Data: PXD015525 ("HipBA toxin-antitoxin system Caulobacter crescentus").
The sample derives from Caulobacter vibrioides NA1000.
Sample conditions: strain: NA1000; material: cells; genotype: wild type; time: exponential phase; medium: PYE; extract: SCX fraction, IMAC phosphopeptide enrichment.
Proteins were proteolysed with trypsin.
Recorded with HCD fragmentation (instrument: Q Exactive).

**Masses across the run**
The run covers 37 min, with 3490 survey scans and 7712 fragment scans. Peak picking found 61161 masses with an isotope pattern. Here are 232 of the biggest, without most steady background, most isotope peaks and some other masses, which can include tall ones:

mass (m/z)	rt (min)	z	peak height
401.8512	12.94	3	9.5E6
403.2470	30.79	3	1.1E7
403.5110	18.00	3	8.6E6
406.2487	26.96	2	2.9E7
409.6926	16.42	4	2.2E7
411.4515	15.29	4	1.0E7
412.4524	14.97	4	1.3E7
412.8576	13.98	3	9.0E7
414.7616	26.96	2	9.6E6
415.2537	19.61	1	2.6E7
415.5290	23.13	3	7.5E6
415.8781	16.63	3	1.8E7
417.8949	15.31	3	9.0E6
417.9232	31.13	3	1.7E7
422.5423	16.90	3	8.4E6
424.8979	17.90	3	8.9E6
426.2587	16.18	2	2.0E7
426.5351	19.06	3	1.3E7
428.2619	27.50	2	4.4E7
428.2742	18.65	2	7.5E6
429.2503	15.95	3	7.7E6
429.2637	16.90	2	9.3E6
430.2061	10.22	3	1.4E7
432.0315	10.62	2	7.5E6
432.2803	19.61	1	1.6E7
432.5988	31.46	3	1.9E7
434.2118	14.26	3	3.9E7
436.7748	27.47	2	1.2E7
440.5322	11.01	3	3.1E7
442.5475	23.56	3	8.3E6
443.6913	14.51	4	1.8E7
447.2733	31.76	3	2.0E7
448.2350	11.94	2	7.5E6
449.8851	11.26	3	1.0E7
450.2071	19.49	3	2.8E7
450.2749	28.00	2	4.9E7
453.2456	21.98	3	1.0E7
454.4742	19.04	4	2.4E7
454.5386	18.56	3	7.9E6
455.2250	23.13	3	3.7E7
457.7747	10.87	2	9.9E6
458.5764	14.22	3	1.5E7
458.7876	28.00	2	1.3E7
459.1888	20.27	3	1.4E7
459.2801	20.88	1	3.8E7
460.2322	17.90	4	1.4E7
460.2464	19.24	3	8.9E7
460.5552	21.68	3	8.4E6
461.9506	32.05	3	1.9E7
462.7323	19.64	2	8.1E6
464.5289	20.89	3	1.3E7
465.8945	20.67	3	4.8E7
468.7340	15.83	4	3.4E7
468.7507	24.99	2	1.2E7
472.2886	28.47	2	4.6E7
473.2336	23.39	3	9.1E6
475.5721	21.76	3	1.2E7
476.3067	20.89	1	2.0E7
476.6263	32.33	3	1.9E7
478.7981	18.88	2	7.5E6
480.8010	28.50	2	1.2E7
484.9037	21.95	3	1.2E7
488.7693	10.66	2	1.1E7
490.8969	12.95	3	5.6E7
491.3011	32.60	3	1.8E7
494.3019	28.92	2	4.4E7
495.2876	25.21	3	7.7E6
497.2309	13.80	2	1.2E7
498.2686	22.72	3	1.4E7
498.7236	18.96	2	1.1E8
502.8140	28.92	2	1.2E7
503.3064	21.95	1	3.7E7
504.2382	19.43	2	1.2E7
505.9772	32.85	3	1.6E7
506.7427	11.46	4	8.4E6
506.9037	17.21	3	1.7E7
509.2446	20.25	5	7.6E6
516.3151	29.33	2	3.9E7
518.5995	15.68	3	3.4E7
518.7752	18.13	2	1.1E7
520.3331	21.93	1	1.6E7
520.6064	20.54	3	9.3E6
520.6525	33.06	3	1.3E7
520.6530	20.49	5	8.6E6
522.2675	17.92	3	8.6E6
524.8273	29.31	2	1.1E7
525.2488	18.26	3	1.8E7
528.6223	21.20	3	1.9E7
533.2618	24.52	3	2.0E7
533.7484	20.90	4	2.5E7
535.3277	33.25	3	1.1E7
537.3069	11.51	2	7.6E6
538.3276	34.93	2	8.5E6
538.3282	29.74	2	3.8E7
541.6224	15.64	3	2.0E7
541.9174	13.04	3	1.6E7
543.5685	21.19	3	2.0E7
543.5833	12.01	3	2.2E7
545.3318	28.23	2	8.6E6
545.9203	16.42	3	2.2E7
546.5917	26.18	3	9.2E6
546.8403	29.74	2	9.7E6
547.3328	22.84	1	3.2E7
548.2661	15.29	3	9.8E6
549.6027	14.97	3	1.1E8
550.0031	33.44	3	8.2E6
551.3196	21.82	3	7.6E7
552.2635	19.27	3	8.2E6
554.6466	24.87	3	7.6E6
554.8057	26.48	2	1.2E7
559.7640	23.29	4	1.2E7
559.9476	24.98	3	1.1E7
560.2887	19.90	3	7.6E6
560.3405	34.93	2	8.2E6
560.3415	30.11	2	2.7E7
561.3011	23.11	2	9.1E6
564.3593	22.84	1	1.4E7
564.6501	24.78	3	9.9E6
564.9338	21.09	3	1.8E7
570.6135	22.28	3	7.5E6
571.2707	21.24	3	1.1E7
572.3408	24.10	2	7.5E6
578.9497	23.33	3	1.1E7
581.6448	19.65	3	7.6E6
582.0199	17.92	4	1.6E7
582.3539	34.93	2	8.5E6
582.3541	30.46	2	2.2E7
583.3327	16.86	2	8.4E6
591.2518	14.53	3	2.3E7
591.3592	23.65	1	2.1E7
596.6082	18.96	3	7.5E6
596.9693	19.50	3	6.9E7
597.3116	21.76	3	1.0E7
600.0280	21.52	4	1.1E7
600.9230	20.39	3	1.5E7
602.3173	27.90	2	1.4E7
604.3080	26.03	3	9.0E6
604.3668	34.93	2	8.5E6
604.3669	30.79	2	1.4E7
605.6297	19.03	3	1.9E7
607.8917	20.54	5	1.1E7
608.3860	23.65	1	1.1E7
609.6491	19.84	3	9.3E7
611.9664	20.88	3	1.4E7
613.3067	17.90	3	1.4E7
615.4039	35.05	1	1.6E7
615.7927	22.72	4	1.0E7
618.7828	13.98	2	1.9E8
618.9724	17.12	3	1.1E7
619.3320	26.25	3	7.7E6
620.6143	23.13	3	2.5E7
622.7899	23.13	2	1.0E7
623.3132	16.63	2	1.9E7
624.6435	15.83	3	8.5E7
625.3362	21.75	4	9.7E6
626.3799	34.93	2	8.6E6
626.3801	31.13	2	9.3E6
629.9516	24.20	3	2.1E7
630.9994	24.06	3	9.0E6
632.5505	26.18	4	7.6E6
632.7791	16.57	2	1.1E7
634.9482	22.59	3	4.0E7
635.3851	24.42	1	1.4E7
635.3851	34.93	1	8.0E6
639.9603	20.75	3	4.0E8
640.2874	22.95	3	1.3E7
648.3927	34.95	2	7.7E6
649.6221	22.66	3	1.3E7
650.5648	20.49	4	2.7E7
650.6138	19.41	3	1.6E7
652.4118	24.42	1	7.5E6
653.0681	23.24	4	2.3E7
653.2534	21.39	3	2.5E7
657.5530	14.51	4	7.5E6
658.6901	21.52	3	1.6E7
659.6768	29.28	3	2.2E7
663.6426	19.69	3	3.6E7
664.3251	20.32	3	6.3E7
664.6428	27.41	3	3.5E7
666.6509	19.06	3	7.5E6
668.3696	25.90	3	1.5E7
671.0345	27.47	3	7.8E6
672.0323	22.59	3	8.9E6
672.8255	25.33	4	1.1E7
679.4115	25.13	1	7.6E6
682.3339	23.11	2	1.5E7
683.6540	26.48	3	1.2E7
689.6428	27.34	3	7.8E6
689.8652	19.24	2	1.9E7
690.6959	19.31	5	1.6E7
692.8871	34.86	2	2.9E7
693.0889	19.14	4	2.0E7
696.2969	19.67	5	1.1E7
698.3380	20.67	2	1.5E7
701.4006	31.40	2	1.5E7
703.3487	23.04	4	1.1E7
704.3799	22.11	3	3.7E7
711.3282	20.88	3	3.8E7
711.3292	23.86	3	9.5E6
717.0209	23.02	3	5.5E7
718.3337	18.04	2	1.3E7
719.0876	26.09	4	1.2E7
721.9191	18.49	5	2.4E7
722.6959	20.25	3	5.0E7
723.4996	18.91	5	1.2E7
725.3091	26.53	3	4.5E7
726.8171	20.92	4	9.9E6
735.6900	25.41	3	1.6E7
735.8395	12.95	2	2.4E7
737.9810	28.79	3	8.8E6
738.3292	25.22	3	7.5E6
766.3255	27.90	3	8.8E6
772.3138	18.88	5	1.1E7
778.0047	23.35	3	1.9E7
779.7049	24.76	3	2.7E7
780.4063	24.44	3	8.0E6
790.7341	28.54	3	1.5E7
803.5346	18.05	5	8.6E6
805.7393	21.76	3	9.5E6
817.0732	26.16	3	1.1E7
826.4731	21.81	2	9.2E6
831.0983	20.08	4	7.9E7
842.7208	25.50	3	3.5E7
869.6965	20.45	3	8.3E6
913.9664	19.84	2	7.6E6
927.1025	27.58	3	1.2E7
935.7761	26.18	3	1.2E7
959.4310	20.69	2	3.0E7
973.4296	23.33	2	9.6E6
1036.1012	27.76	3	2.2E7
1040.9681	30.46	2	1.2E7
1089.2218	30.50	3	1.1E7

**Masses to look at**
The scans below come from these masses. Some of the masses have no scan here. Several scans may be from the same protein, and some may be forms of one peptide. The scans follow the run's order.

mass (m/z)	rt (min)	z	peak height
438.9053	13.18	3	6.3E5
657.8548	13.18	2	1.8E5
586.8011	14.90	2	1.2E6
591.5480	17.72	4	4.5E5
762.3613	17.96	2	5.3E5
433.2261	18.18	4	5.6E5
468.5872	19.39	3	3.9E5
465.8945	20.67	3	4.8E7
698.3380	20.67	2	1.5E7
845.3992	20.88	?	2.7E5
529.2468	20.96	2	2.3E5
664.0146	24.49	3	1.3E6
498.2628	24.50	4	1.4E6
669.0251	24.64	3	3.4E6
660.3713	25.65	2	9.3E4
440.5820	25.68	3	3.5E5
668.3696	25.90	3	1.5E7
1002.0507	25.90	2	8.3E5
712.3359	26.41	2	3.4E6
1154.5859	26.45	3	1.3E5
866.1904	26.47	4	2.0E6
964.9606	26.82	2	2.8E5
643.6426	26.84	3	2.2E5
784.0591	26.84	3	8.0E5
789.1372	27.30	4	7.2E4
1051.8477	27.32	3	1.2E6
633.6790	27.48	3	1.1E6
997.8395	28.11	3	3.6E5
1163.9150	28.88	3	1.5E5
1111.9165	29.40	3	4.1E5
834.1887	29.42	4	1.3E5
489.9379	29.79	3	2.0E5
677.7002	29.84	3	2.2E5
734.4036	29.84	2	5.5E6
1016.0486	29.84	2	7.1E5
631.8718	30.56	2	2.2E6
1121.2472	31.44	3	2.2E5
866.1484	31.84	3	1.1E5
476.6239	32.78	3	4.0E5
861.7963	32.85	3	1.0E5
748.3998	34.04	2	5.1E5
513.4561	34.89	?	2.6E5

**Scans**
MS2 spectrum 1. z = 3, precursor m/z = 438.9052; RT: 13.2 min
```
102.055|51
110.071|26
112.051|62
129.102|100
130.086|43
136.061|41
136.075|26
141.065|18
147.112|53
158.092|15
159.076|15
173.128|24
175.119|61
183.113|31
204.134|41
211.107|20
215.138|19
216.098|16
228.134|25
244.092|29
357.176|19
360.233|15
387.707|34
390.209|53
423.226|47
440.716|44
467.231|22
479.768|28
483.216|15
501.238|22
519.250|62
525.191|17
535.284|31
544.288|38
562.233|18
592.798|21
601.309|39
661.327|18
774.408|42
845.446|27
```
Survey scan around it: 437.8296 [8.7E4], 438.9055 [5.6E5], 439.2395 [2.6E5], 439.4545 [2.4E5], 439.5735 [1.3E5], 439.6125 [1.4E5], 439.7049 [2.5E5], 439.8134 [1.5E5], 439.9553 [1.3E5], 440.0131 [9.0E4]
Matched peaks:
- 147.11: y1 +K
- 774.41: y7
- 387.71: y7²⁺
- 845.45: y8 +A
- 423.23: y8²⁺
- 479.77: y9²⁺ +L
- 544.29: y10²⁺ +E
- 601.31: y11²⁺ +N
- 228.13: b2 +LN
- 357.18: b3 +E
- 129.10: y1-H2O
- 130.09: y1-NH3
- 535.28: y10-H2O²⁺
- 592.80: y11-NH3²⁺
- 211.11: b2-NH3
- 102.06: Imm-E
Candidate: LNELAPREGSTK
Confidence: almost certain
Other contenders: nothing close
From: Large ribosomal subunit protein uL15 (rplO, B8H4F3)

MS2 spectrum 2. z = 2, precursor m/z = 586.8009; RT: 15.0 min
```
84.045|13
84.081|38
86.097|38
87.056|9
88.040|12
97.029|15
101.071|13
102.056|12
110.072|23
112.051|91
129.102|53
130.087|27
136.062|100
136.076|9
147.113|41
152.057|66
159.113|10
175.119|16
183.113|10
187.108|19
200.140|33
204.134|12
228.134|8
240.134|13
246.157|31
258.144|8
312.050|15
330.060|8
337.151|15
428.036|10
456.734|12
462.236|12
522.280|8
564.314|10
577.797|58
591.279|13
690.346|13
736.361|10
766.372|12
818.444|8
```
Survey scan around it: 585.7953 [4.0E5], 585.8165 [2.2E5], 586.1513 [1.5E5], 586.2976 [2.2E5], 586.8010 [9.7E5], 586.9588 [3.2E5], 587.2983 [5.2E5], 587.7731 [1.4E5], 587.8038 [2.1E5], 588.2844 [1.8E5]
Matched peaks:
- 147.11: y1 +K
- 462.24: y3 +WE
- 591.28: y4 +E
- 690.35: y5 +V
- 818.44: y6 +K
- 522.28: y8²⁺ +PQ
- 129.10: y1-H2O
- 130.09: y1-NH3
- 258.14: y2-H2O
- 337.15: b3-H2O
- 564.31: b5-H2O
- 102.06: a1
- 577.80: prec-H2O²⁺
- 84.05: Imm-E-H2O
- 84.08: Imm-K-NH3
- 101.07: Imm-Q
Candidate: EPQKVEWEK
Confidence: almost certain
Other contenders: nothing close
From: Alanine dehydrogenase (CCNA_03689, A0A0H3CC84)

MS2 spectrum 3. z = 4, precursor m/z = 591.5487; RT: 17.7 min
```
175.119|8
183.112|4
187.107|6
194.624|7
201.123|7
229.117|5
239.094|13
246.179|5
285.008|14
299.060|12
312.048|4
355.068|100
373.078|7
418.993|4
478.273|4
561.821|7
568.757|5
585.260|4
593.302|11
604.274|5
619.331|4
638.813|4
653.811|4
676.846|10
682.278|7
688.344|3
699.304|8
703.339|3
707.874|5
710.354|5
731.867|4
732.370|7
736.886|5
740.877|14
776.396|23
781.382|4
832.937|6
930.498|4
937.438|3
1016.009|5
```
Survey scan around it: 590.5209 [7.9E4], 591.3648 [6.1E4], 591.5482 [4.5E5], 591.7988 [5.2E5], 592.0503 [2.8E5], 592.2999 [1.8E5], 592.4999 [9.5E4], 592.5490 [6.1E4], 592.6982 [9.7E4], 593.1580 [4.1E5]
Matched peaks:
- 246.18: y2 +VK
- 561.82: y10²⁺
- 619.33: y11²⁺ +D
- 676.85: y12²⁺ +D
- 740.88: y13²⁺ +Q
- 776.40: y14²⁺ +A
- 832.94: y15²⁺ +L
- 229.12: b2 +LD
- 585.26: b5 +QNN
- 699.30: b6 +N
- 731.87: y13-H2O²⁺
- 732.37: y13-NH3²⁺
- 682.28: b6-NH3
- 201.12: a2
Candidate: LDQNNNLAQDDLRDGQHAVVK
Confidence: highly likely
Other contenders: nothing close
From: a variant or close relative of TonB-dependent receptor (CCNA_03248, A0A0H3CB68)

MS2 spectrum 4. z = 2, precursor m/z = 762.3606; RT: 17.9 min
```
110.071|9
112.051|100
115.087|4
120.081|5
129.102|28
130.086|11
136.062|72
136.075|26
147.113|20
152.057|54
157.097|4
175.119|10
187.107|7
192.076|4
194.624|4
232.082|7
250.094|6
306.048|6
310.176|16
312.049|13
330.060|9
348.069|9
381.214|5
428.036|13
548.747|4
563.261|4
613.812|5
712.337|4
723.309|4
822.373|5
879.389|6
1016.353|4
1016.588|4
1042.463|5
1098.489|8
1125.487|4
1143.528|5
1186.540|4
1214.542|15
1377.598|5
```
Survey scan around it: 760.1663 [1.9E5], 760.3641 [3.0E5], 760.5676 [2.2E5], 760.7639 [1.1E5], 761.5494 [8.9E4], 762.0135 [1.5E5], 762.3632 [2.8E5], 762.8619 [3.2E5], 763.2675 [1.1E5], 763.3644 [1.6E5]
Matched peaks:
- 147.11: y1 +K
- 310.18: y2 +Y
- 381.21: y3 +A
- 613.81: y11²⁺
- 723.31: b7
- 822.37: b8 +V
- 879.39: b9 +G
- 1042.46: b10 +Y
- 1214.54: b12 +TA
- 1377.60: b13 +Y
- 129.10: y1-H2O
- 130.09: y1-NH3
- 1125.49: b11-H2O
- 1186.54: a12
- 136.08: Imm-Y
Candidate: [Gln->pyro-Glu]-QGEGPRDVGYTAYK
Confidence: almost certain
Other contenders: nothing close
From: TonB-dependent receptor (CCNA_03248, A0A0H3CB68)

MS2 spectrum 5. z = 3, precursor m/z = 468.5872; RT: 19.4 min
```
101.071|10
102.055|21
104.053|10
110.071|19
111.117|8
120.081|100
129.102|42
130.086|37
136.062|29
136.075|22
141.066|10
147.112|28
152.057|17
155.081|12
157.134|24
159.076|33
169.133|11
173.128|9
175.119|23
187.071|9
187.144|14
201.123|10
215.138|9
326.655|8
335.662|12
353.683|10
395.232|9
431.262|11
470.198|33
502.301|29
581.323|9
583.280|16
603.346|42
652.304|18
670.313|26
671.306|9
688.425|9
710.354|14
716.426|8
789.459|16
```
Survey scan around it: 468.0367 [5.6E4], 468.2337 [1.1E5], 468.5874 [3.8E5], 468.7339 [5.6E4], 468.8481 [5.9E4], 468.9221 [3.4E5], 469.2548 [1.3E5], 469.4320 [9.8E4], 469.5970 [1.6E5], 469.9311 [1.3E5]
Matched peaks:
- 147.11: y1 +K
- 431.26: y4 +NGL
- 502.30: y5 +A
- 603.35: y6 +T
- 716.43: y7 +L
- 129.10: y1-H2O
- 130.09: y1-NH3
- 470.20: b4-H2O
- 583.28: b5-H2O
- 670.31: b6-H2O
- 671.31: b6-NH3
- 335.66: b6-H2O²⁺
- 102.06: a1
Candidate: ESDRISLTANGLK
Confidence: highly likely
Other contenders: nothing close
From: 3-phosphoshikimate 1-carboxyvinyltransferase (aroA, B8H6A8)

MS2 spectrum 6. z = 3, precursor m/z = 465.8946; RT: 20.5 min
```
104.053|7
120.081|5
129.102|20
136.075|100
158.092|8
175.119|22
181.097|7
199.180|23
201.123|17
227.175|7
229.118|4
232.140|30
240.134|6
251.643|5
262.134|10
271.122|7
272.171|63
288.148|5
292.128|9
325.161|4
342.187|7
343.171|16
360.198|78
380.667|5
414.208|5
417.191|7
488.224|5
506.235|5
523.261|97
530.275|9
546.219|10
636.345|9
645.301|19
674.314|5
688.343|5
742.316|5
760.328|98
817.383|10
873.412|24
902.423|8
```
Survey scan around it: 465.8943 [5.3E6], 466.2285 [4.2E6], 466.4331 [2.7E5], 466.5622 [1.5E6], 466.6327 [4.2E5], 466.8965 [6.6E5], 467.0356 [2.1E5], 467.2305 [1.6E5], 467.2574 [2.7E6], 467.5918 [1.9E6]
Matched peaks:
- 175.12: y1 +R
- 232.14: y2 +G
- 360.20: y3 +Q
- 523.26: y4 +Y
- 262.13: y4²⁺
- 636.35: y5 +L
- 288.15: b2 +MR
- 417.19: b3 +E
- 530.28: b4 +L
- 645.30: b5 +D
- 760.33: b6 +D
- 380.67: b6²⁺
- 873.41: b7 +L
- 158.09: y1-NH3
- 342.19: y3-H2O
- 343.17: y3-NH3
- 506.24: y4-NH3
- 271.12: b2-NH3
- 742.32: b6-H2O
- 201.12: int. LD-CO
- 229.12: int. LD
- 292.13: int. YQ
- 104.05: Imm-M
- 136.08: Imm-Y
Candidate: MRELDDLYQGR
Confidence: almost certain
Other contenders: nothing close
From: Alanine dehydrogenase (CCNA_03689, A0A0H3CC84)

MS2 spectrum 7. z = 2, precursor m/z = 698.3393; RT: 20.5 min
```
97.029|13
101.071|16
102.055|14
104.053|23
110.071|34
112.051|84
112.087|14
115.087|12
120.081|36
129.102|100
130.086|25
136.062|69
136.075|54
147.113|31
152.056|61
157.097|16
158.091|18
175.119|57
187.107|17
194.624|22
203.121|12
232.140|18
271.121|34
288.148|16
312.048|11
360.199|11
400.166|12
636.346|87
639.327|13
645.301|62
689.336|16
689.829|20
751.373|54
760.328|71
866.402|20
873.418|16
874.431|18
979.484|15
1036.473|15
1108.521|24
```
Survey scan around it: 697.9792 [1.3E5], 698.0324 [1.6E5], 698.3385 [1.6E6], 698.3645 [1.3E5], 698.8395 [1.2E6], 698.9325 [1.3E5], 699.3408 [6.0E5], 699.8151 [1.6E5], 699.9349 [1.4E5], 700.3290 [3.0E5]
Same neutral mass as scan 6, in a different charge state and at about the same time. The peaks in common include that scan's b2, b5, b6, b7, y1, y2, y3 and y5.
Matched peaks:
- 175.12: y1 +R
- 232.14: y2 +G
- 360.20: y3 +Q
- 636.35: y5 +LY
- 751.37: y6 +D
- 866.40: y7 +D
- 979.48: y8 +L
- 1108.52: y9 +E
- 288.15: b2 +MR
- 645.30: b5 +ELD
- 760.33: b6 +D
- 873.42: b7 +L
- 1036.47: b8 +Y
- 158.09: y1-NH3
- 271.12: b2-NH3
- 400.17: b3-NH3
- 689.34: prec-H2O²⁺
- 689.83: prec-NH3²⁺
- 101.07: Imm-Q
- 102.06: Imm-E
- 104.05: Imm-M
- 112.09: Imm-R-NH3
- 136.08: Imm-Y
Candidate: MRELDDLYQGR
Confidence: almost certain
Other contenders: nothing close
From: Alanine dehydrogenase (CCNA_03689, A0A0H3CC84)

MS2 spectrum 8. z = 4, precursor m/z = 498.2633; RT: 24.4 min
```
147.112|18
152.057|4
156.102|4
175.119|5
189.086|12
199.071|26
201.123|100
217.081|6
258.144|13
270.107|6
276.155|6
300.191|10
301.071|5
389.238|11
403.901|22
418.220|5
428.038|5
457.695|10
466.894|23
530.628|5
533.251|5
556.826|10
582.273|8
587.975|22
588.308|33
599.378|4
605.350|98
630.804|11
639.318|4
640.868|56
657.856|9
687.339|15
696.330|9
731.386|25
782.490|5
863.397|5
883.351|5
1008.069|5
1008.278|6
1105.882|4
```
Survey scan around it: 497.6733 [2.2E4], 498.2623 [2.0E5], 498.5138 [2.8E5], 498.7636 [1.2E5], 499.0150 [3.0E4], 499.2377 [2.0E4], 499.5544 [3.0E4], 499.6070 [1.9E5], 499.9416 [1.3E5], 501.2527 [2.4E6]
Matched peaks:
- 147.11: y1 +K
- 276.16: y2 +E
- 389.24: y3 +I
- 599.38: y5 +PI
- 300.19: y5²⁺
- 657.86: y11²⁺
- 731.39: y12²⁺ +F
- 530.63: y13³⁺ +K
- 587.98: y15³⁺ +GD
- 696.33: b12²⁺
- 201.12: a2
- 258.14: a3
- 588.31: y15³⁺+i
Candidate: DLGDKFEDRPFAPIIEK
Confidence: almost certain
Other contenders: nothing close
From: Multifunctional fatty acid oxidation complex subunit alpha FadJ (CCNA_00074, A0A0H3C4F3)

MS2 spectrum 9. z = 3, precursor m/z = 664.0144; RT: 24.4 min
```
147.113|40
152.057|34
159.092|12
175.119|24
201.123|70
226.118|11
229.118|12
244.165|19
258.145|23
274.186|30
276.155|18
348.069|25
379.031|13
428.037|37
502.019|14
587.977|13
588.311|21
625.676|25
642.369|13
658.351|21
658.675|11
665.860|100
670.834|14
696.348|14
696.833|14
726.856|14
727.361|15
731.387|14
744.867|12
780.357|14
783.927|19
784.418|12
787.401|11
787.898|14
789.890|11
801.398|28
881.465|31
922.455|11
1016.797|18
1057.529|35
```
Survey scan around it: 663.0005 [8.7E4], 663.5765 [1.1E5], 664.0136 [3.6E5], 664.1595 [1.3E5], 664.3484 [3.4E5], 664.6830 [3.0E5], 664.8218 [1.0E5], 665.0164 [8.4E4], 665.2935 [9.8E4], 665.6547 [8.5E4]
The same neutral mass as scan 8, in a different charge state and at about the same time. Shared peaks include that scan's y1, y2, y12²⁺ and y15³⁺.
Matched peaks:
- 147.11: y1 +K
- 276.16: y2 +E
- 731.39: y12²⁺
- 881.47: y15²⁺ +GDK
- 587.98: y15³⁺
- 229.12: b2 +DL
- 744.87: b13²⁺
- 801.40: b14²⁺ +I
- 922.46: b16²⁺ +IE
- 201.12: a2
- 258.15: a3
- 658.35: prec-NH3³⁺
- 588.31: y15³⁺+i
Candidate: DLGDKFEDRPFAPIIEK
Confidence: highly likely
Other contenders: nothing close
From: Multifunctional fatty acid oxidation complex subunit alpha FadJ (CCNA_00074, A0A0H3C4F3)

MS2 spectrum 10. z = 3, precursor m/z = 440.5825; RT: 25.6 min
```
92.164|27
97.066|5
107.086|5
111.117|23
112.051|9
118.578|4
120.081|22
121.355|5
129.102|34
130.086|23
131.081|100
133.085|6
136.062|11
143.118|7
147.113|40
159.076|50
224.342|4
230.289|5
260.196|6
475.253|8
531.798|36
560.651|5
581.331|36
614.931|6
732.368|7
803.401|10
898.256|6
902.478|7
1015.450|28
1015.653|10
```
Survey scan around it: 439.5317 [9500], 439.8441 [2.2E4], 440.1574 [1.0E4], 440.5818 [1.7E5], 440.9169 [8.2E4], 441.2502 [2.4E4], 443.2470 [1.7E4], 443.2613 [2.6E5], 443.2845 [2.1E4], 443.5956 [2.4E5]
Matched peaks:
- 147.11: y1 +K
- 260.20: y2 +L
- 475.25: y8²⁺
- 531.80: y9²⁺ +L
- 581.33: y10²⁺ +V
- 159.08: b2 +SA
- 129.10: y1-H2O
- 130.09: y1-NH3
- 131.08: a2
- 120.08: Imm-F
Candidate: SAVLDRFAEALK
Confidence: highly likely
Other contenders: nothing close
From: ATP phosphoribosyltransferase (hisG, B8H5P6)

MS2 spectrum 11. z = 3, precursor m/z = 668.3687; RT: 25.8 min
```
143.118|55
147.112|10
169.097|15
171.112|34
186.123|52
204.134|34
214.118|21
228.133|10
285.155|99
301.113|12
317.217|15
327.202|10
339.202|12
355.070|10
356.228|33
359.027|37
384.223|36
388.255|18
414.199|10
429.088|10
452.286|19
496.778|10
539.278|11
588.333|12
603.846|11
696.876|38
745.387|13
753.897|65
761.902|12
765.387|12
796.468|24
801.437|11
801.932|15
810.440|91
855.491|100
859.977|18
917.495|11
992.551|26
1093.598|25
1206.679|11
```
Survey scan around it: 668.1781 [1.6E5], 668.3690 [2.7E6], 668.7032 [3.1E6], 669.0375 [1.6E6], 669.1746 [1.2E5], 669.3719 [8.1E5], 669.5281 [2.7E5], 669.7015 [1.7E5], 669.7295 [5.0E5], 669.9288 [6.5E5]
Matched peaks:
- 147.11: y1 +K
- 204.13: y2 +G
- 317.22: y3 +L
- 388.26: y4 +A
- 588.33: y6 +AE
- 855.49: y9 +PAV
- 992.55: y10 +H
- 496.78: y10²⁺
- 1093.60: y11 +T
- 1206.68: y12 +L
- 603.85: y12²⁺
- 696.88: y14²⁺ +GE
- 753.90: y15²⁺ +N
- 810.44: y16²⁺ +L
- 859.98: y17²⁺ +V
- 171.11: b2 +GL
- 285.16: b3 +N
- 384.22: b4 +V
- 186.12: y2-H2O
- 745.39: y15-NH3²⁺
- 801.44: y16-H2O²⁺
- 801.93: y16-NH3²⁺
- 143.12: a2
- 356.23: a4
- 169.10: int. PA
- 214.12: int. NV
- 228.13: int. LN
- 301.11: int. NGE
- 327.20: int. LNV
- 339.20: int. PAVA
- 414.20: int. LNGE
- 539.28: int. PAVAEA
Candidate: GLNVLNGELTHPAVAEALGK
Confidence: almost certain
Other contenders: nothing close
From: Alanine dehydrogenase (CCNA_03689, A0A0H3CC84)

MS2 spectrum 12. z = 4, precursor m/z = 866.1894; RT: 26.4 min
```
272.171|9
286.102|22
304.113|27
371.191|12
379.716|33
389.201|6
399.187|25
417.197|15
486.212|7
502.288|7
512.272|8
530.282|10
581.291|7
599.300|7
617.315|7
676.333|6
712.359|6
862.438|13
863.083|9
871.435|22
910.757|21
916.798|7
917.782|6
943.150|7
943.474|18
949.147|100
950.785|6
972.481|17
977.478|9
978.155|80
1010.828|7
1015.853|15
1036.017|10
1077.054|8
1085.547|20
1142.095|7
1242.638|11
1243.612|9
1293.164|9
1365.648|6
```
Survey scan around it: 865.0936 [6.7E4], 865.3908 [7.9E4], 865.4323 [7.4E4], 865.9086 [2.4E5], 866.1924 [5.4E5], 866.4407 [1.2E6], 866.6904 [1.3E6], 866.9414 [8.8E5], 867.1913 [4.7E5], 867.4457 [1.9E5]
Matched peaks:
- 379.72: y6²⁺
- 871.44: y15²⁺
- 581.29: y15³⁺
- 1036.02: y18²⁺ +TLD
- 1085.55: y19²⁺ +V
- 1142.10: y20²⁺ +I
- 1242.64: y22²⁺ +SN
- 1293.16: y23²⁺ +T
- 862.44: y23³⁺
- 916.80: y24³⁺ +Y
- 949.15: y25³⁺ +P
- 978.16: y26³⁺ +S
- 1015.85: y27³⁺ +L
- 304.11: b3 +TDS
- 417.20: b4 +L
- 530.28: b5 +L
- 617.32: b6 +S
- 1077.05: y19-NH3²⁺
- 286.10: b3-H2O
- 399.19: b4-H2O
- 512.27: b5-H2O
- 599.30: b6-H2O
- 389.20: a4
- 502.29: a5
- 676.33: int. PYTSNI
Candidate: TDSLLSPYTSNIVTLDANNNIARDDIREGQR
Confidence: highly likely
Other contenders: nothing close
From: TonB-dependent receptor (CCNA_03248, A0A0H3CB68)

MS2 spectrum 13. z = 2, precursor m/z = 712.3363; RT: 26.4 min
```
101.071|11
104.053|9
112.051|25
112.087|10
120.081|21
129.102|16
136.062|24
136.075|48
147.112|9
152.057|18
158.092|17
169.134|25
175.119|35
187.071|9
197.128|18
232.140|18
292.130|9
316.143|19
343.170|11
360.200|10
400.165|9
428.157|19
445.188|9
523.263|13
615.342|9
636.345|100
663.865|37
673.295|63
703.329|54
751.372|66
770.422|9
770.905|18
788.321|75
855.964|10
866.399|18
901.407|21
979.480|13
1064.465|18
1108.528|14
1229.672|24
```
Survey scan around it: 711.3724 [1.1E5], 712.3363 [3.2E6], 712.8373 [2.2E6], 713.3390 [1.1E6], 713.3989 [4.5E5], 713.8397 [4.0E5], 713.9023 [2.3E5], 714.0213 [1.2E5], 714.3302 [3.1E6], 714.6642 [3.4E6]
Compared with scan 7, the neutral mass is about 27.99 Da heavier. Recurring here: that scan's y1, y2, y3, y5, y6, y7, y8 and y9. Moved by the same mass: that scan's b2 to 316.14, b5 to 673.30, b6 to 788.32, b7 to 901.41, b8 to 1064.47.
Matched peaks:
- 175.12: y1 +R
- 232.14: y2 +G
- 360.20: y3 +Q
- 523.26: y4 +Y
- 636.35: y5 +L
- 751.37: y6 +D
- 866.40: y7 +D
- 979.48: y8 +L
- 1108.53: y9 +E
- 316.14: b2 +[Formyl]-MR
- 445.19: b3 +E
- 673.30: b5 +LD
- 788.32: b6 +D
- 901.41: b7 +L
- 1064.47: b8 +Y
- 158.09: y1-NH3
- 343.17: y3-NH3
- 428.16: b3-NH3
- 703.33: prec-H2O²⁺
- 292.13: int. YQ
- 101.07: Imm-Q
- 104.05: Imm-M
- 112.09: Imm-R-NH3
- 136.08: Imm-Y
Candidate: [Formyl]-MRELDDLYQGR
Confidence: highly likely
Other contenders: nothing close
From: Alanine dehydrogenase (CCNA_03689, A0A0H3CC84)

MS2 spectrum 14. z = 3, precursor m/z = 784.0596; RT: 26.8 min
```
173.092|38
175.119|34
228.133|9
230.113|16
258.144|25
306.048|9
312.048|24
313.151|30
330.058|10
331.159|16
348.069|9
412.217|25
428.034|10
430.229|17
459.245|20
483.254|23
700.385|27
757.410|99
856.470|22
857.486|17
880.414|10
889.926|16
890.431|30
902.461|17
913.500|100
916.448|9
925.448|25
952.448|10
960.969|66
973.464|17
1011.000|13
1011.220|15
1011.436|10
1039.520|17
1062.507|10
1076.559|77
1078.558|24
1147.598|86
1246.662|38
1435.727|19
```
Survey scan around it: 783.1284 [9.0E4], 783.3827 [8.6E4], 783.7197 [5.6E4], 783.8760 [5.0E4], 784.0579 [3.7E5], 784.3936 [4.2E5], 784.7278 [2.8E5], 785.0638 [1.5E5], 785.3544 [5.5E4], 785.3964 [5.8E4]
Matched peaks:
- 175.12: y1 +R
- 459.25: y3 +FH
- 700.39: y6 +GAL
- 757.41: y7 +G
- 856.47: y8 +V
- 913.50: y9 +G
- 1076.56: y10 +Y
- 1147.60: y11 +A
- 1246.66: y12 +V
- 889.93: y17²⁺
- 925.45: y18²⁺ +A
- 960.97: y19²⁺ +A
- 173.09: b2 +TA
- 331.16: b4 +TG
- 430.23: b5 +V
- 973.46: b11
- 952.45: y19-NH3²⁺
- 313.15: b4-H2O
- 412.22: b5-H2O
- 483.25: b6-H2O
- 228.13: int. GVA
- 230.11: int. TQ
- 258.14: int. TGV
- 890.43: y17²⁺+i
Candidate: TATGVAATQDGMVAYGVGGALFHR
Confidence: almost certain
Other contenders: nothing close
From: TonB-dependent receptor (CCNA_03248, A0A0H3CB68)

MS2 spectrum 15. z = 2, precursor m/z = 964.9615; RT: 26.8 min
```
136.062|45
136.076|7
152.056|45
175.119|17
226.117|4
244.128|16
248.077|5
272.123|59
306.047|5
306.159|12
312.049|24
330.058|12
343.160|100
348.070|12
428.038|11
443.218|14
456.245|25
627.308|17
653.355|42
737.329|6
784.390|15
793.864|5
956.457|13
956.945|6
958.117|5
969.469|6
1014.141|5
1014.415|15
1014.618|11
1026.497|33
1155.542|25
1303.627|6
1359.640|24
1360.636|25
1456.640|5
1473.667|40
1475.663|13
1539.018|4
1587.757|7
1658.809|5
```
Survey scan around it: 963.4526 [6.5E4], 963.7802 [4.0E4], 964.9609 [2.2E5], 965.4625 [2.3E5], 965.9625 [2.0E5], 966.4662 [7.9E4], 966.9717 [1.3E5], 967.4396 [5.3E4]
Matched peaks:
- 175.12: y1 +R
- 306.16: y2 +M
- 443.22: y3 +H
- 653.36: y5 +PL
- 784.39: y6 +M
- 969.47: y8 +GQ
- 1026.50: y9 +G
- 1155.54: y10 +E
- 1359.64: y12 +GF
- 1473.67: y13 +N
- 737.33: y13²⁺
- 272.12: b3 +[Formyl]-SGV
- 343.16: b4 +A
- 456.25: b5 +I
- 627.31: b7 +NG
- 1456.64: y13-NH3
- 244.13: a3
- 1360.64: y12+i
Candidate: [Formyl]-SGVAINGFEGGQMPLHMR
Confidence: highly likely
Other contenders: nothing close
From: Large ribosomal subunit protein uL15 (rplO, B8H4F3)

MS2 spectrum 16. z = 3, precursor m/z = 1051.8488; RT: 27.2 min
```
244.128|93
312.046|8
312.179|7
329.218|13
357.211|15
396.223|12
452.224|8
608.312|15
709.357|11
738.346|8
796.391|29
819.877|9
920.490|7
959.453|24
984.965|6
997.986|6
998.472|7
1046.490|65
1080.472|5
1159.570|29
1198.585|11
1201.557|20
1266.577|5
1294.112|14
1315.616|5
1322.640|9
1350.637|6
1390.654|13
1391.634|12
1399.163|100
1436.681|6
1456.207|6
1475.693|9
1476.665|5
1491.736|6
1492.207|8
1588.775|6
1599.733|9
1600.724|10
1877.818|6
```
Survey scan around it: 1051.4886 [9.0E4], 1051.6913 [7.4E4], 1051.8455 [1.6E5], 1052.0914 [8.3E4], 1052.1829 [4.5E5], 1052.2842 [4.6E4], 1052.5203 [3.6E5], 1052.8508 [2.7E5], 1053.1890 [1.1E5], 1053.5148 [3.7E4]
Matched peaks:
- 452.22: y3 +NYR
- 608.31: y5 +GV
- 709.36: y6 +T
- 796.39: y7 +S
- 959.45: y8 +Y
- 1046.49: y9 +S
- 1159.57: y10 +L
- 1322.64: y11 +Y
- 1436.68: y12 +N
- 1599.73: y13 +Y
- 1877.82: y15 +YD
- 1201.56: y20²⁺
- 1294.11: y22²⁺ +GQ
- 1350.64: y23²⁺ +L
- 1399.16: y24²⁺ +P
- 244.13: b3 +TAA
- 357.21: b4 +L
- 997.99: b18²⁺
- 1390.65: y24-NH3²⁺
- 329.22: a4
- 396.22: int. PLGQ
- 1600.72: y13+i
Candidate: TAALPLGQPGRVDYDYNYLSYSTGVNYR
Confidence: almost certain
Other contenders: nothing close
From: TonB-dependent receptor (CCNA_03248, A0A0H3CB68)

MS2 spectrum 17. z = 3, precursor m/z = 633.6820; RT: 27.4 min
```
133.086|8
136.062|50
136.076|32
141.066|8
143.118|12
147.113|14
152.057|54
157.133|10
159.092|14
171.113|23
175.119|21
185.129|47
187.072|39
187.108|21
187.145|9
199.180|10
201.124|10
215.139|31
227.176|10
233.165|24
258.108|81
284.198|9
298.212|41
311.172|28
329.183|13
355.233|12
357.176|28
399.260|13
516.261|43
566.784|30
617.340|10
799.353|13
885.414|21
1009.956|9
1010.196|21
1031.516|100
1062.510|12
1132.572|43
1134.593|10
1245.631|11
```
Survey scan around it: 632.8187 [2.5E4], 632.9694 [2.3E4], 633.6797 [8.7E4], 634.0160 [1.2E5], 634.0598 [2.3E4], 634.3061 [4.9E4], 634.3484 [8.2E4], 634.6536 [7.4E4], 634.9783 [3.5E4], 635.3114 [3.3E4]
Matched peaks:
- 147.11: y1 +K
- 617.34: y5
- 1031.52: y9
- 516.26: y9²⁺
- 1132.57: y10 +T
- 566.78: y10²⁺
- 187.07: b2 +AD
- 258.11: b3 +A
- 357.18: b4 +V
- 329.18: a4
- 143.12: int. AV-CO
- 157.13: int. LA-CO
- 171.11: int. AV
- 185.13: int. LA
- 187.15: int. IT-CO
- 199.18: int. LI-CO
- 215.14: int. IT
- 227.18: int. LI
- 284.20: int. AVL
- 298.21: int. LAL
- 355.23: int. AVLA
- 399.26: int. ALIT
- 136.08: Imm-Y
Candidate: ADAVLALITPTTDYAHVK
Confidence: highly likely
Other contenders: nothing close
From: Multifunctional fatty acid oxidation complex subunit alpha FadJ (CCNA_00074, A0A0H3C4F3)

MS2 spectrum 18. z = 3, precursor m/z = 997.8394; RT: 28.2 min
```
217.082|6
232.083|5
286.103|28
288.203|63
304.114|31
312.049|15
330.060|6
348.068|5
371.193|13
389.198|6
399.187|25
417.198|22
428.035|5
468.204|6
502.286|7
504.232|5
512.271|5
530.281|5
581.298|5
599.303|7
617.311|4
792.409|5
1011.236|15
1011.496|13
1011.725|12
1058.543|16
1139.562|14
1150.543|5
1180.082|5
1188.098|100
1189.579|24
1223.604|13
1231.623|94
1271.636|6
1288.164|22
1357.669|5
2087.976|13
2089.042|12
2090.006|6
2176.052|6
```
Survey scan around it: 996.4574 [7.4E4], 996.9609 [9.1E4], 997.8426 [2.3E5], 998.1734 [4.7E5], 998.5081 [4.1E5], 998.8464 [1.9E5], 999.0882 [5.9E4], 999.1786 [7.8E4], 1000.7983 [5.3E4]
Relative to scan 12, this peptide measures about 470.23 Da lighter. The peaks in common include that scan's b3, b4, b5 and b6.
Matched peaks:
- 288.20: y2 +IR
- 1271.64: y11
- 1139.56: y20²⁺
- 1188.10: y21²⁺ +P
- 1231.62: y22²⁺ +S
- 1288.16: y23²⁺ +L
- 217.08: b2 +TD
- 304.11: b3 +S
- 417.20: b4 +L
- 530.28: b5 +L
- 617.31: b6 +S
- 286.10: b3-H2O
- 399.19: b4-H2O
- 512.27: b5-H2O
- 599.30: b6-H2O
- 502.29: a5
Candidate: TDSLLSPYTSNIVTLDANNNIARDDIR
Confidence: highly likely
Other contenders: nothing close
From: TonB-dependent receptor (CCNA_03248, A0A0H3CB68)

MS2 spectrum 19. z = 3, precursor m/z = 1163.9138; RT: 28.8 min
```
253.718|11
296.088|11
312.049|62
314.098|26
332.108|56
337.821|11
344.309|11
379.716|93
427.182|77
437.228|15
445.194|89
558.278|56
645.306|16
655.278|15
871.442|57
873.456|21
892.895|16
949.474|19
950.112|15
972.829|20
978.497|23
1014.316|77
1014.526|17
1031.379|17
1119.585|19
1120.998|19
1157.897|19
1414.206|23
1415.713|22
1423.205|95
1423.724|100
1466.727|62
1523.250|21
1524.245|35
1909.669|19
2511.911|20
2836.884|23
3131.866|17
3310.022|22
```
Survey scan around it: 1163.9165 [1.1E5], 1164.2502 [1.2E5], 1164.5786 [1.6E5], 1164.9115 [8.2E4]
Matched peaks:
- 379.72: y6²⁺
- 873.46: y7 +D
- 437.23: y7²⁺
- 871.44: y15²⁺
- 1466.73: y26²⁺
- 1523.25: y27²⁺ +L
- 332.11: b3 +[Formyl]-TDS
- 445.19: b4 +L
- 558.28: b5 +L
- 645.31: b6 +S
- 1423.21: b26²⁺
- 314.10: b3-H2O
- 427.18: b4-H2O
- 1414.21: b26-H2O²⁺
- 1157.90: prec-H2O³⁺
Candidate: [Formyl]-TDSLLSPYTSNIVTLDANNNIARDDIREGQR
Confidence: about even
Other contenders: nothing close
From: TonB-dependent receptor (CCNA_03248, A0A0H3CB68), if the peptide is right

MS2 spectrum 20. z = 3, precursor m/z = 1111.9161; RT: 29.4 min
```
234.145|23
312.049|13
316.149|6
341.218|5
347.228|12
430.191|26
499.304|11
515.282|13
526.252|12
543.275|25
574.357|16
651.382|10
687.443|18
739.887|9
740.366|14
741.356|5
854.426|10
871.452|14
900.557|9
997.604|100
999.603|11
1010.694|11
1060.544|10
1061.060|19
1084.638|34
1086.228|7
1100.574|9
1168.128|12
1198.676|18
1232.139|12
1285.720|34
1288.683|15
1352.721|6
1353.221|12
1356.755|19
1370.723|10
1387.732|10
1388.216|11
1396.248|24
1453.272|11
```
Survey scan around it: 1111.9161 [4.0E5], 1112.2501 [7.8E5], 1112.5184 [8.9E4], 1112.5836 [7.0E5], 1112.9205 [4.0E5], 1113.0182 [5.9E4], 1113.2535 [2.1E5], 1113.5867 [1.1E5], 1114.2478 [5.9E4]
Matched peaks:
- 234.15: y2 +SK
- 347.23: y3 +I
- 574.36: y5 +NL
- 687.44: y6 +I
- 900.56: y9 +GGV
- 997.60: y10 +P
- 499.30: y10²⁺
- 1084.64: y11 +S
- 1198.68: y12 +N
- 1285.72: y13 +S
- 1356.76: y14 +A
- 1060.54: y22²⁺
- 1232.14: y25²⁺ +ETI
- 1288.68: y26²⁺ +I
- 1352.72: y27²⁺ +Q
- 1396.25: y28²⁺ +S
- 316.15: b3 +SDL
- 430.19: b4 +N
- 543.28: b5 +L
- 871.45: b8 +SQI
- 1370.72: b12
- 1387.73: y28-NH3²⁺
- 526.25: b5-NH3
- 740.37: b7-H2O
- 854.43: b8-NH3
- 515.28: a5
- 341.22: int. LNL
- 1353.22: y27²⁺+i
Candidate: SDLNLSQIETIRGGSASTFASNSPGGVINLISK
Confidence: almost certain
Other contenders: nothing close
From: TonB-dependent receptor (CCNA_03248, A0A0H3CB68)

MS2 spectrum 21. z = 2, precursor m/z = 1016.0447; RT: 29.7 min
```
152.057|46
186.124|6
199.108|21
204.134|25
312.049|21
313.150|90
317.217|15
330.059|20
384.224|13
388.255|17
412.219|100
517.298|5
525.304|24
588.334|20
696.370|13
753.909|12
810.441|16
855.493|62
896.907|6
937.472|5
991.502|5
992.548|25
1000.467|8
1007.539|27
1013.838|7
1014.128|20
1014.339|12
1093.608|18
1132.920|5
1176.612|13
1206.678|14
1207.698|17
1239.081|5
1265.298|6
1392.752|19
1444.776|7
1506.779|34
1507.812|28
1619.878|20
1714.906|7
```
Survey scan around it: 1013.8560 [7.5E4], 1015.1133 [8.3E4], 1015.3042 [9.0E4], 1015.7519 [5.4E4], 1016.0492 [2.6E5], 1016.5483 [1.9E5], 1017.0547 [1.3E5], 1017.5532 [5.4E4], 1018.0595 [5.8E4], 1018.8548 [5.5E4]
Relative to scan 11, the neutral mass is about 27.99 Da heavier. Recurring here: scan 11's y4, y6, y9, y10, y11, y12, y15²⁺ and y16²⁺. Moved by the same mass: that scan's b2 to 199.11, b3 to 313.15, b4 to 412.22.
Matched peaks:
- 204.13: y2 +GK
- 317.22: y3 +L
- 388.26: y4 +A
- 517.30: y5 +E
- 588.33: y6 +A
- 855.49: y9 +PAV
- 992.55: y10 +H
- 1093.61: y11 +T
- 1206.68: y12 +L
- 1392.75: y14 +GE
- 1506.78: y15 +N
- 753.91: y15²⁺
- 1619.88: y16 +L
- 810.44: y16²⁺
- 199.11: b2 +[Formyl]-GL
- 313.15: b3 +N
- 412.22: b4 +V
- 525.30: b5 +L
- 696.37: b7 +NG
- 1176.61: b11
- 186.12: y2-H2O
- 384.22: a4
- 1007.54: prec-NH3²⁺
Candidate: [Formyl]-GLNVLNGELTHPAVAEALGK
Confidence: highly likely
Other contenders: nothing close
From: Alanine dehydrogenase (CCNA_03689, A0A0H3CC84)

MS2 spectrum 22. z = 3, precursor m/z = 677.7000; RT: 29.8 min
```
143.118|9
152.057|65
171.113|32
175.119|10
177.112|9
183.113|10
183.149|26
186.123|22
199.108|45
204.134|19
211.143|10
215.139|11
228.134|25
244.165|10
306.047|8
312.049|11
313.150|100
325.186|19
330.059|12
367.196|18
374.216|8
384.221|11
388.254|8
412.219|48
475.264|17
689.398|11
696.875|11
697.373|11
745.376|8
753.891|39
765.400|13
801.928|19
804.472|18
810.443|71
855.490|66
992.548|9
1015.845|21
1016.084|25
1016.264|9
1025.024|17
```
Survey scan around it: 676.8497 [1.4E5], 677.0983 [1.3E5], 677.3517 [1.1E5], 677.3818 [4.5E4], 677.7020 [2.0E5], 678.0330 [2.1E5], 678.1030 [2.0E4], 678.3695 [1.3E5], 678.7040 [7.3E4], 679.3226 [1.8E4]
Matched peaks:
- 204.13: y2 +GK
- 388.25: y4 +AL
- 855.49: y9
- 992.55: y10 +H
- 696.88: y14²⁺
- 753.89: y15²⁺ +N
- 810.44: y16²⁺ +L
- 199.11: b2 +[Formyl]-GL
- 313.15: b3 +N
- 412.22: b4 +V
- 186.12: y2-H2O
- 745.38: y15-NH3²⁺
- 801.93: y16-NH3²⁺
- 171.11: a2
- 384.22: a4
- 215.14: int. LT
- 228.13: int. LN
- 697.37: y14²⁺+i
Candidate: [Formyl]-GLNVLNGELTHPAVAEALGK
Confidence: about even
Other contenders: nothing close
From: Alanine dehydrogenase (CCNA_03689, A0A0H3CC84), if the peptide is right

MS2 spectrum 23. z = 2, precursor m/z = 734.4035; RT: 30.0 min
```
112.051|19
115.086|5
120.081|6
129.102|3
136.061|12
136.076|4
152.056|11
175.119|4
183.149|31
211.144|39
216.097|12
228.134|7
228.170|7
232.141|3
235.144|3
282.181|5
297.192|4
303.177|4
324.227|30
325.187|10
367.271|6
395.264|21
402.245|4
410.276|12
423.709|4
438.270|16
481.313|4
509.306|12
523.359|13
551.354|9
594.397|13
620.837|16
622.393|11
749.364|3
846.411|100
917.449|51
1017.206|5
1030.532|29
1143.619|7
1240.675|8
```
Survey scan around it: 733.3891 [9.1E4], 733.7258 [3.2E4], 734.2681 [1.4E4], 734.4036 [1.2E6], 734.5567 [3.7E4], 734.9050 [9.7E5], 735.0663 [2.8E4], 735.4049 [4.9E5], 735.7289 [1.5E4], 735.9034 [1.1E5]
Matched peaks:
- 175.12: y1 +R
- 232.14: y2 +G
- 303.18: y3 +A
- 402.25: y4 +V
- 749.36: y7 +MSE
- 846.41: y8 +P
- 423.71: y8²⁺
- 917.45: y9 +A
- 1030.53: y10 +L
- 1143.62: y11 +L
- 1240.68: y12 +P
- 620.84: y12²⁺
- 228.13: b3 +GGL
- 325.19: b4 +P
- 438.27: b5 +L
- 551.35: b6 +L
- 622.39: b7 +A
- 297.19: a4
- 410.28: a5
- 523.36: a6
- 594.40: a7
- 183.15: int. LP-CO
- 211.14: int. LP
- 282.18: int. LAP
- 324.23: int. LPL
- 395.26: int. PLLA
Candidate: GGLPLLAPMSEVAGR
Confidence: almost certain
Other contenders: nothing close
From: Alanine dehydrogenase (CCNA_03689, A0A0H3CC84)

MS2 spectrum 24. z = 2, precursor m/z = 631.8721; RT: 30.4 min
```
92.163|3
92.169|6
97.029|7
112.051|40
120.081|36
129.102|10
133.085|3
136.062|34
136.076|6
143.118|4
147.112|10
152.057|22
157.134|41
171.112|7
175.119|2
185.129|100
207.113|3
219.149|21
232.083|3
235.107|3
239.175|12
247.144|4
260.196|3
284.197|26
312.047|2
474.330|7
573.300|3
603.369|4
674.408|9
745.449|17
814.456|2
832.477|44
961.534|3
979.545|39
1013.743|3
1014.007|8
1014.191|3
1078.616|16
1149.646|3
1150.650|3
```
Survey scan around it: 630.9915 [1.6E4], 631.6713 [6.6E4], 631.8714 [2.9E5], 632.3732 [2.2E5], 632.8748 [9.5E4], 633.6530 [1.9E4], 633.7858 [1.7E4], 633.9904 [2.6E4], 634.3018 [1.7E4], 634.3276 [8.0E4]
Matched peaks:
- 147.11: y1 +K
- 260.20: y2 +L
- 474.33: y4 +TL
- 603.37: y5 +E
- 674.41: y6 +A
- 745.45: y7 +A
- 832.48: y8 +S
- 979.55: y9 +F
- 1078.62: y10 +V
- 1149.65: y11 +A
- 185.13: b2 +IA
- 284.20: b3 +V
- 129.10: y1-H2O
- 814.46: y8-H2O
- 961.53: y9-H2O
- 157.13: a2
- 143.12: int. AV-CO
- 171.11: int. AV
- 207.11: int. FS-CO
- 219.15: int. VF-CO
- 235.11: int. FS
- 247.14: int. VF
- 120.08: Imm-F
- 1150.65: y11+i
Candidate: IAVFSAAETLLK
Confidence: almost certain
Other contenders: nothing close
From: Alanine dehydrogenase (CCNA_03689, A0A0H3CC84)

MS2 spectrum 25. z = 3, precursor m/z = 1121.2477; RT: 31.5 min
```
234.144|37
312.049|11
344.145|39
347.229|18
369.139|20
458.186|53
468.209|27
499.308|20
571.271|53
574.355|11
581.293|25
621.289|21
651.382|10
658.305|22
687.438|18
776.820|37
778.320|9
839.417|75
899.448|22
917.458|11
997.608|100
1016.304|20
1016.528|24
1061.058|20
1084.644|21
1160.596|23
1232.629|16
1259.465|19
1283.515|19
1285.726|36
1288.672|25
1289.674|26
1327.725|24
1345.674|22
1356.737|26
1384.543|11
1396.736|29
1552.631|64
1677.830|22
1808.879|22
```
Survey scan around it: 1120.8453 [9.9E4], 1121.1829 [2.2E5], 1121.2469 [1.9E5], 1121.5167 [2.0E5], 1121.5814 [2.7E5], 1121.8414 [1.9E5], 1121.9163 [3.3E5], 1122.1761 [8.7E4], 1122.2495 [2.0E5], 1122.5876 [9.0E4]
Matched peaks:
- 234.14: y2 +SK
- 347.23: y3 +I
- 574.36: y5 +NL
- 687.44: y6 +I
- 997.61: y10
- 499.31: y10²⁺
- 1084.64: y11 +S
- 1356.74: y14 +ASN
- 1288.67: y26²⁺
- 344.15: b3 +[Formyl]-SDL
- 458.19: b4 +N
- 571.27: b5 +L
- 658.31: b6 +S
- 899.45: b8 +QI
Candidate: [Formyl]-SDLNLSQIETIRGGSASTFASNSPGGVINLISK
Confidence: about even
Other contenders: nothing close
From: TonB-dependent receptor (CCNA_03248, A0A0H3CB68), if the peptide is right

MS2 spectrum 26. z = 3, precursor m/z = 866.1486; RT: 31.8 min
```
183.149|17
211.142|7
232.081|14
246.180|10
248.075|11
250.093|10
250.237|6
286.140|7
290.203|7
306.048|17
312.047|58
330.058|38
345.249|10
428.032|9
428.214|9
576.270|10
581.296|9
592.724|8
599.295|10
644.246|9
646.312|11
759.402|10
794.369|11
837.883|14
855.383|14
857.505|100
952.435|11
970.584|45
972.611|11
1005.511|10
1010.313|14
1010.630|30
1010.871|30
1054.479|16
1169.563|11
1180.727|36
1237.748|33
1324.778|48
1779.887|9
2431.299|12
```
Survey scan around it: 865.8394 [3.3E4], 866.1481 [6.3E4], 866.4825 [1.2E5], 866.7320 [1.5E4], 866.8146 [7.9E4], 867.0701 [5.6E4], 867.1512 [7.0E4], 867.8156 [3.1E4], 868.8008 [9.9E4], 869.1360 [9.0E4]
Matched peaks:
- 246.18: y2 +VK
- 345.25: y3 +V
- 857.51: y9
- 970.58: y10 +I
- 1180.73: y12 +PI
- 1237.75: y13 +G
- 1324.78: y14 +S
- 286.14: b3 +VAD
- 428.21: b5 +AA
- 646.31: b7 +FA
- 759.40: b8 +L
- 183.15: int. PI-CO
- 211.14: int. PI
Candidate: VADAAFALQTGQVSGPIIGDLGVAVVK
Confidence: highly likely
Other contenders: nothing close
From: Parvulin-like PPIase (CCNA_01971, A0A0H3C975)

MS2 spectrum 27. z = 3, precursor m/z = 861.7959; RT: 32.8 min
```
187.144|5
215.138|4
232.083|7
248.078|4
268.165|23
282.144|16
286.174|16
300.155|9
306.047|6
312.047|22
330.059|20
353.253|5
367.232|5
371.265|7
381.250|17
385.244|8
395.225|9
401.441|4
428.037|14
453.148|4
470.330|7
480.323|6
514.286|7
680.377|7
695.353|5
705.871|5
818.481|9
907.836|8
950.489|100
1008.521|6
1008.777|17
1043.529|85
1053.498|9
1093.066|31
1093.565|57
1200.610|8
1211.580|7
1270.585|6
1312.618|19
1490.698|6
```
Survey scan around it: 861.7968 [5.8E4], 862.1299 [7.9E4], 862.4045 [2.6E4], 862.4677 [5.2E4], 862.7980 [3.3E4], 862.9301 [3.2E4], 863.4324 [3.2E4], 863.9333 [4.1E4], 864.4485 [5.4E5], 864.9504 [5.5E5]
Matched peaks:
- 818.48: y8
- 680.38: y13²⁺
- 950.49: y18²⁺
- 1043.53: y19²⁺ +W
- 1093.07: y20²⁺ +V
- 286.17: b3 +LAT
- 268.17: b3-H2O
- 381.25: b4-H2O
- 480.32: b5-H2O
- 187.14: int. TL-CO
- 215.14: int. TL
- 385.24: int. ATLV
- 1093.57: y20²⁺+i
Candidate: LATLVWPAEQDRAAQDAVAAFIAR
Confidence: highly likely
Other contenders: nothing close
From: ATP phosphoribosyltransferase (hisG, B8H5P6)

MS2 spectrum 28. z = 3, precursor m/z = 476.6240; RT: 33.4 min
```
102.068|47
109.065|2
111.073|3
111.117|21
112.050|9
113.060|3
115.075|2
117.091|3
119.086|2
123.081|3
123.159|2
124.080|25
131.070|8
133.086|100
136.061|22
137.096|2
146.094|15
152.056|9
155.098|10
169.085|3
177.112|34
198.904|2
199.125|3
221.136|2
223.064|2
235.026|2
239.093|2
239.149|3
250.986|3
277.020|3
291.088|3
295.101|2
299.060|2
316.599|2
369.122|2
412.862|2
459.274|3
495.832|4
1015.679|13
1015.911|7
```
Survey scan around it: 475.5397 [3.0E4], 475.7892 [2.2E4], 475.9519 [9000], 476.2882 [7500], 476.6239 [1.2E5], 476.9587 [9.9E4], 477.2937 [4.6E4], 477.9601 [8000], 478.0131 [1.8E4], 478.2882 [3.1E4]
Matched peaks: none made
Candidate: no reliable match

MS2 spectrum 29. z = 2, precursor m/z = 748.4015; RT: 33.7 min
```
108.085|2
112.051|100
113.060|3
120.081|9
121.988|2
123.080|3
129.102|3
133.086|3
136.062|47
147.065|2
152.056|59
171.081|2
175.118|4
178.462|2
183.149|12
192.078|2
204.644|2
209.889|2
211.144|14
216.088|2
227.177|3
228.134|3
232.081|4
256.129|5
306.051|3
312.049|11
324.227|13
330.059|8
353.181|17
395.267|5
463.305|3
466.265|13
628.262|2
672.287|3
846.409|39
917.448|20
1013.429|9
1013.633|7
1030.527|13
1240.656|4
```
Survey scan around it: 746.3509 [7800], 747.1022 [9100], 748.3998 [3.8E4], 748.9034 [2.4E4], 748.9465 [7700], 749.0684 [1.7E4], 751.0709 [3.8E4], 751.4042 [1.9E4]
Matched peaks:
- 175.12: y1 +R
- 846.41: y8
- 917.45: y9 +A
- 1030.53: y10 +L
- 1240.66: y12 +PL
- 256.13: b3 +[Formyl]-GGL
- 353.18: b4 +P
- 466.27: b5 +L
- 228.13: a3
- 324.23: int. LPL
- 395.27: int. PLLA
Candidate: [Formyl]-GGLPLLAPMSEVAGR
Confidence: about even
Other contenders: nothing close
From: Alanine dehydrogenase (CCNA_03689, A0A0H3CC84), if the peptide is right

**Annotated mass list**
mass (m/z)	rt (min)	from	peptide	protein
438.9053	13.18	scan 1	LNELAPREGSTK	rplO
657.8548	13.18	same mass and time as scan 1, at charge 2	LNELAPREGSTK	rplO
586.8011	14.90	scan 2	EPQKVEWEK	Alanine dehydrogenase (A0A0H3CC84)
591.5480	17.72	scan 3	LDQNNNLAQDDLRDGQHAVVK	a variant or close relative of TonB-dependent receptor (A0A0H3CB68)
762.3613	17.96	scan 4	[Gln->pyro-Glu]-QGEGPRDVGYTAYK	TonB-dependent receptor (A0A0H3CB68)
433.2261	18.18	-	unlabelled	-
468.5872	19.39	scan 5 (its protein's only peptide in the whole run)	ESDRISLTANGLK	aroA (rests on one peptide)
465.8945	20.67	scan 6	MRELDDLYQGR	Alanine dehydrogenase (A0A0H3CC84)
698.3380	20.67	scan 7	MRELDDLYQGR	Alanine dehydrogenase (A0A0H3CC84)
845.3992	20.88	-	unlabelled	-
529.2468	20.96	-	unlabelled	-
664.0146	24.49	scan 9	DLGDKFEDRPFAPIIEK	Multifunctional fatty acid oxidation complex subunit alpha FadJ (A0A0H3C4F3)
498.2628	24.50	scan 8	DLGDKFEDRPFAPIIEK	Multifunctional fatty acid oxidation complex subunit alpha FadJ (A0A0H3C4F3)
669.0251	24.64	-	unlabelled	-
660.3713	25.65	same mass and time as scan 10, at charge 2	SAVLDRFAEALK	hisG
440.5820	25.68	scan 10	SAVLDRFAEALK	hisG
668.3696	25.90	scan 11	GLNVLNGELTHPAVAEALGK	Alanine dehydrogenase (A0A0H3CC84)
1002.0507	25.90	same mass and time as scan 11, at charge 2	GLNVLNGELTHPAVAEALGK	Alanine dehydrogenase (A0A0H3CC84)
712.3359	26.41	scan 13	[Formyl]-MRELDDLYQGR	Alanine dehydrogenase (A0A0H3CC84)
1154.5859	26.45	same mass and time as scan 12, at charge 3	TDSLLSPYTSNIVTLDANNNIARDDIREGQR	TonB-dependent receptor (A0A0H3CB68)
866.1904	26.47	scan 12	TDSLLSPYTSNIVTLDANNNIARDDIREGQR	TonB-dependent receptor (A0A0H3CB68)
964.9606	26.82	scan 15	[Formyl]-SGVAINGFEGGQMPLHMR	rplO
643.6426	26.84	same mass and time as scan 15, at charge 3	[Formyl]-SGVAINGFEGGQMPLHMR	rplO
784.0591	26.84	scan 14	TATGVAATQDGMVAYGVGGALFHR	TonB-dependent receptor (A0A0H3CB68)
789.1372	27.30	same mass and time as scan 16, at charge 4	TAALPLGQPGRVDYDYNYLSYSTGVNYR	TonB-dependent receptor (A0A0H3CB68)
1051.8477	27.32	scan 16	TAALPLGQPGRVDYDYNYLSYSTGVNYR	TonB-dependent receptor (A0A0H3CB68)
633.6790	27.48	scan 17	ADAVLALITPTTDYAHVK	Multifunctional fatty acid oxidation complex subunit alpha FadJ (A0A0H3C4F3)
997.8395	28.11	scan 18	TDSLLSPYTSNIVTLDANNNIARDDIR	TonB-dependent receptor (A0A0H3CB68)
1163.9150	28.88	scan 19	[Formyl]-TDSLLSPYTSNIVTLDANNNIARDDIREGQR (only a guess)	TonB-dependent receptor (A0A0H3CB68), if the peptide is right
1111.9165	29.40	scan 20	SDLNLSQIETIRGGSASTFASNSPGGVINLISK	TonB-dependent receptor (A0A0H3CB68)
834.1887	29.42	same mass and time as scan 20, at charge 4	SDLNLSQIETIRGGSASTFASNSPGGVINLISK	TonB-dependent receptor (A0A0H3CB68)
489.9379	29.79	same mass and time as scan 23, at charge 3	GGLPLLAPMSEVAGR	Alanine dehydrogenase (A0A0H3CC84)
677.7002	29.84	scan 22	[Formyl]-GLNVLNGELTHPAVAEALGK (only a guess)	Alanine dehydrogenase (A0A0H3CC84), if the peptide is right
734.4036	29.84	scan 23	GGLPLLAPMSEVAGR	Alanine dehydrogenase (A0A0H3CC84)
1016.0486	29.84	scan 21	[Formyl]-GLNVLNGELTHPAVAEALGK	Alanine dehydrogenase (A0A0H3CC84)
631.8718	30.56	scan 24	IAVFSAAETLLK	Alanine dehydrogenase (A0A0H3CC84)
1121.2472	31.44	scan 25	[Formyl]-SDLNLSQIETIRGGSASTFASNSPGGVINLISK (only a guess)	TonB-dependent receptor (A0A0H3CB68), if the peptide is right
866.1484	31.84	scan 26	VADAAFALQTGQVSGPIIGDLGVAVVK	Parvulin-like PPIase (A0A0H3C975)
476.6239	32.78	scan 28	unlabelled	-
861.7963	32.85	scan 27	LATLVWPAEQDRAAQDAVAAFIAR	hisG
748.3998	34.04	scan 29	[Formyl]-GGLPLLAPMSEVAGR (only a guess)	Alanine dehydrogenase (A0A0H3CC84), if the peptide is right
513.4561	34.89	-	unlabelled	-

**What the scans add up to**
- Scans 1 and 15: 2 peptides of Large ribosomal subunit protein uL15 (rplO, B8H4F3). These scans cover residues 4-15 and 43-60 of its 161 residues.
- Scans 2, 6, 7, 11, 13, 21, 23 and 24: 5 peptides of Alanine dehydrogenase (CCNA_03689, A0A0H3CC84). These scans cover residues 76-84, 125-151, 204-214 and 341-360 of its 370 residues. Scans 22 and 29 may belong here too.
- Scans 3, 4, 12, 14, 16, 18 and 20: 7 peptides of TonB-dependent receptor (CCNA_03248, A0A0H3CB68) or of its close relatives. Scans 19 and 25 may belong here too.
- Scans 8, 9 and 17: 2 peptides of Multifunctional fatty acid oxidation complex subunit alpha FadJ (CCNA_00074, A0A0H3C4F3). These scans cover residues 384-401 and 568-584 of its 733 residues.
- Scans 10 and 27: 2 peptides of ATP phosphoribosyltransferase (hisG, B8H5P6). These scans cover residues 239-262 and 306-317 of its 320 residues.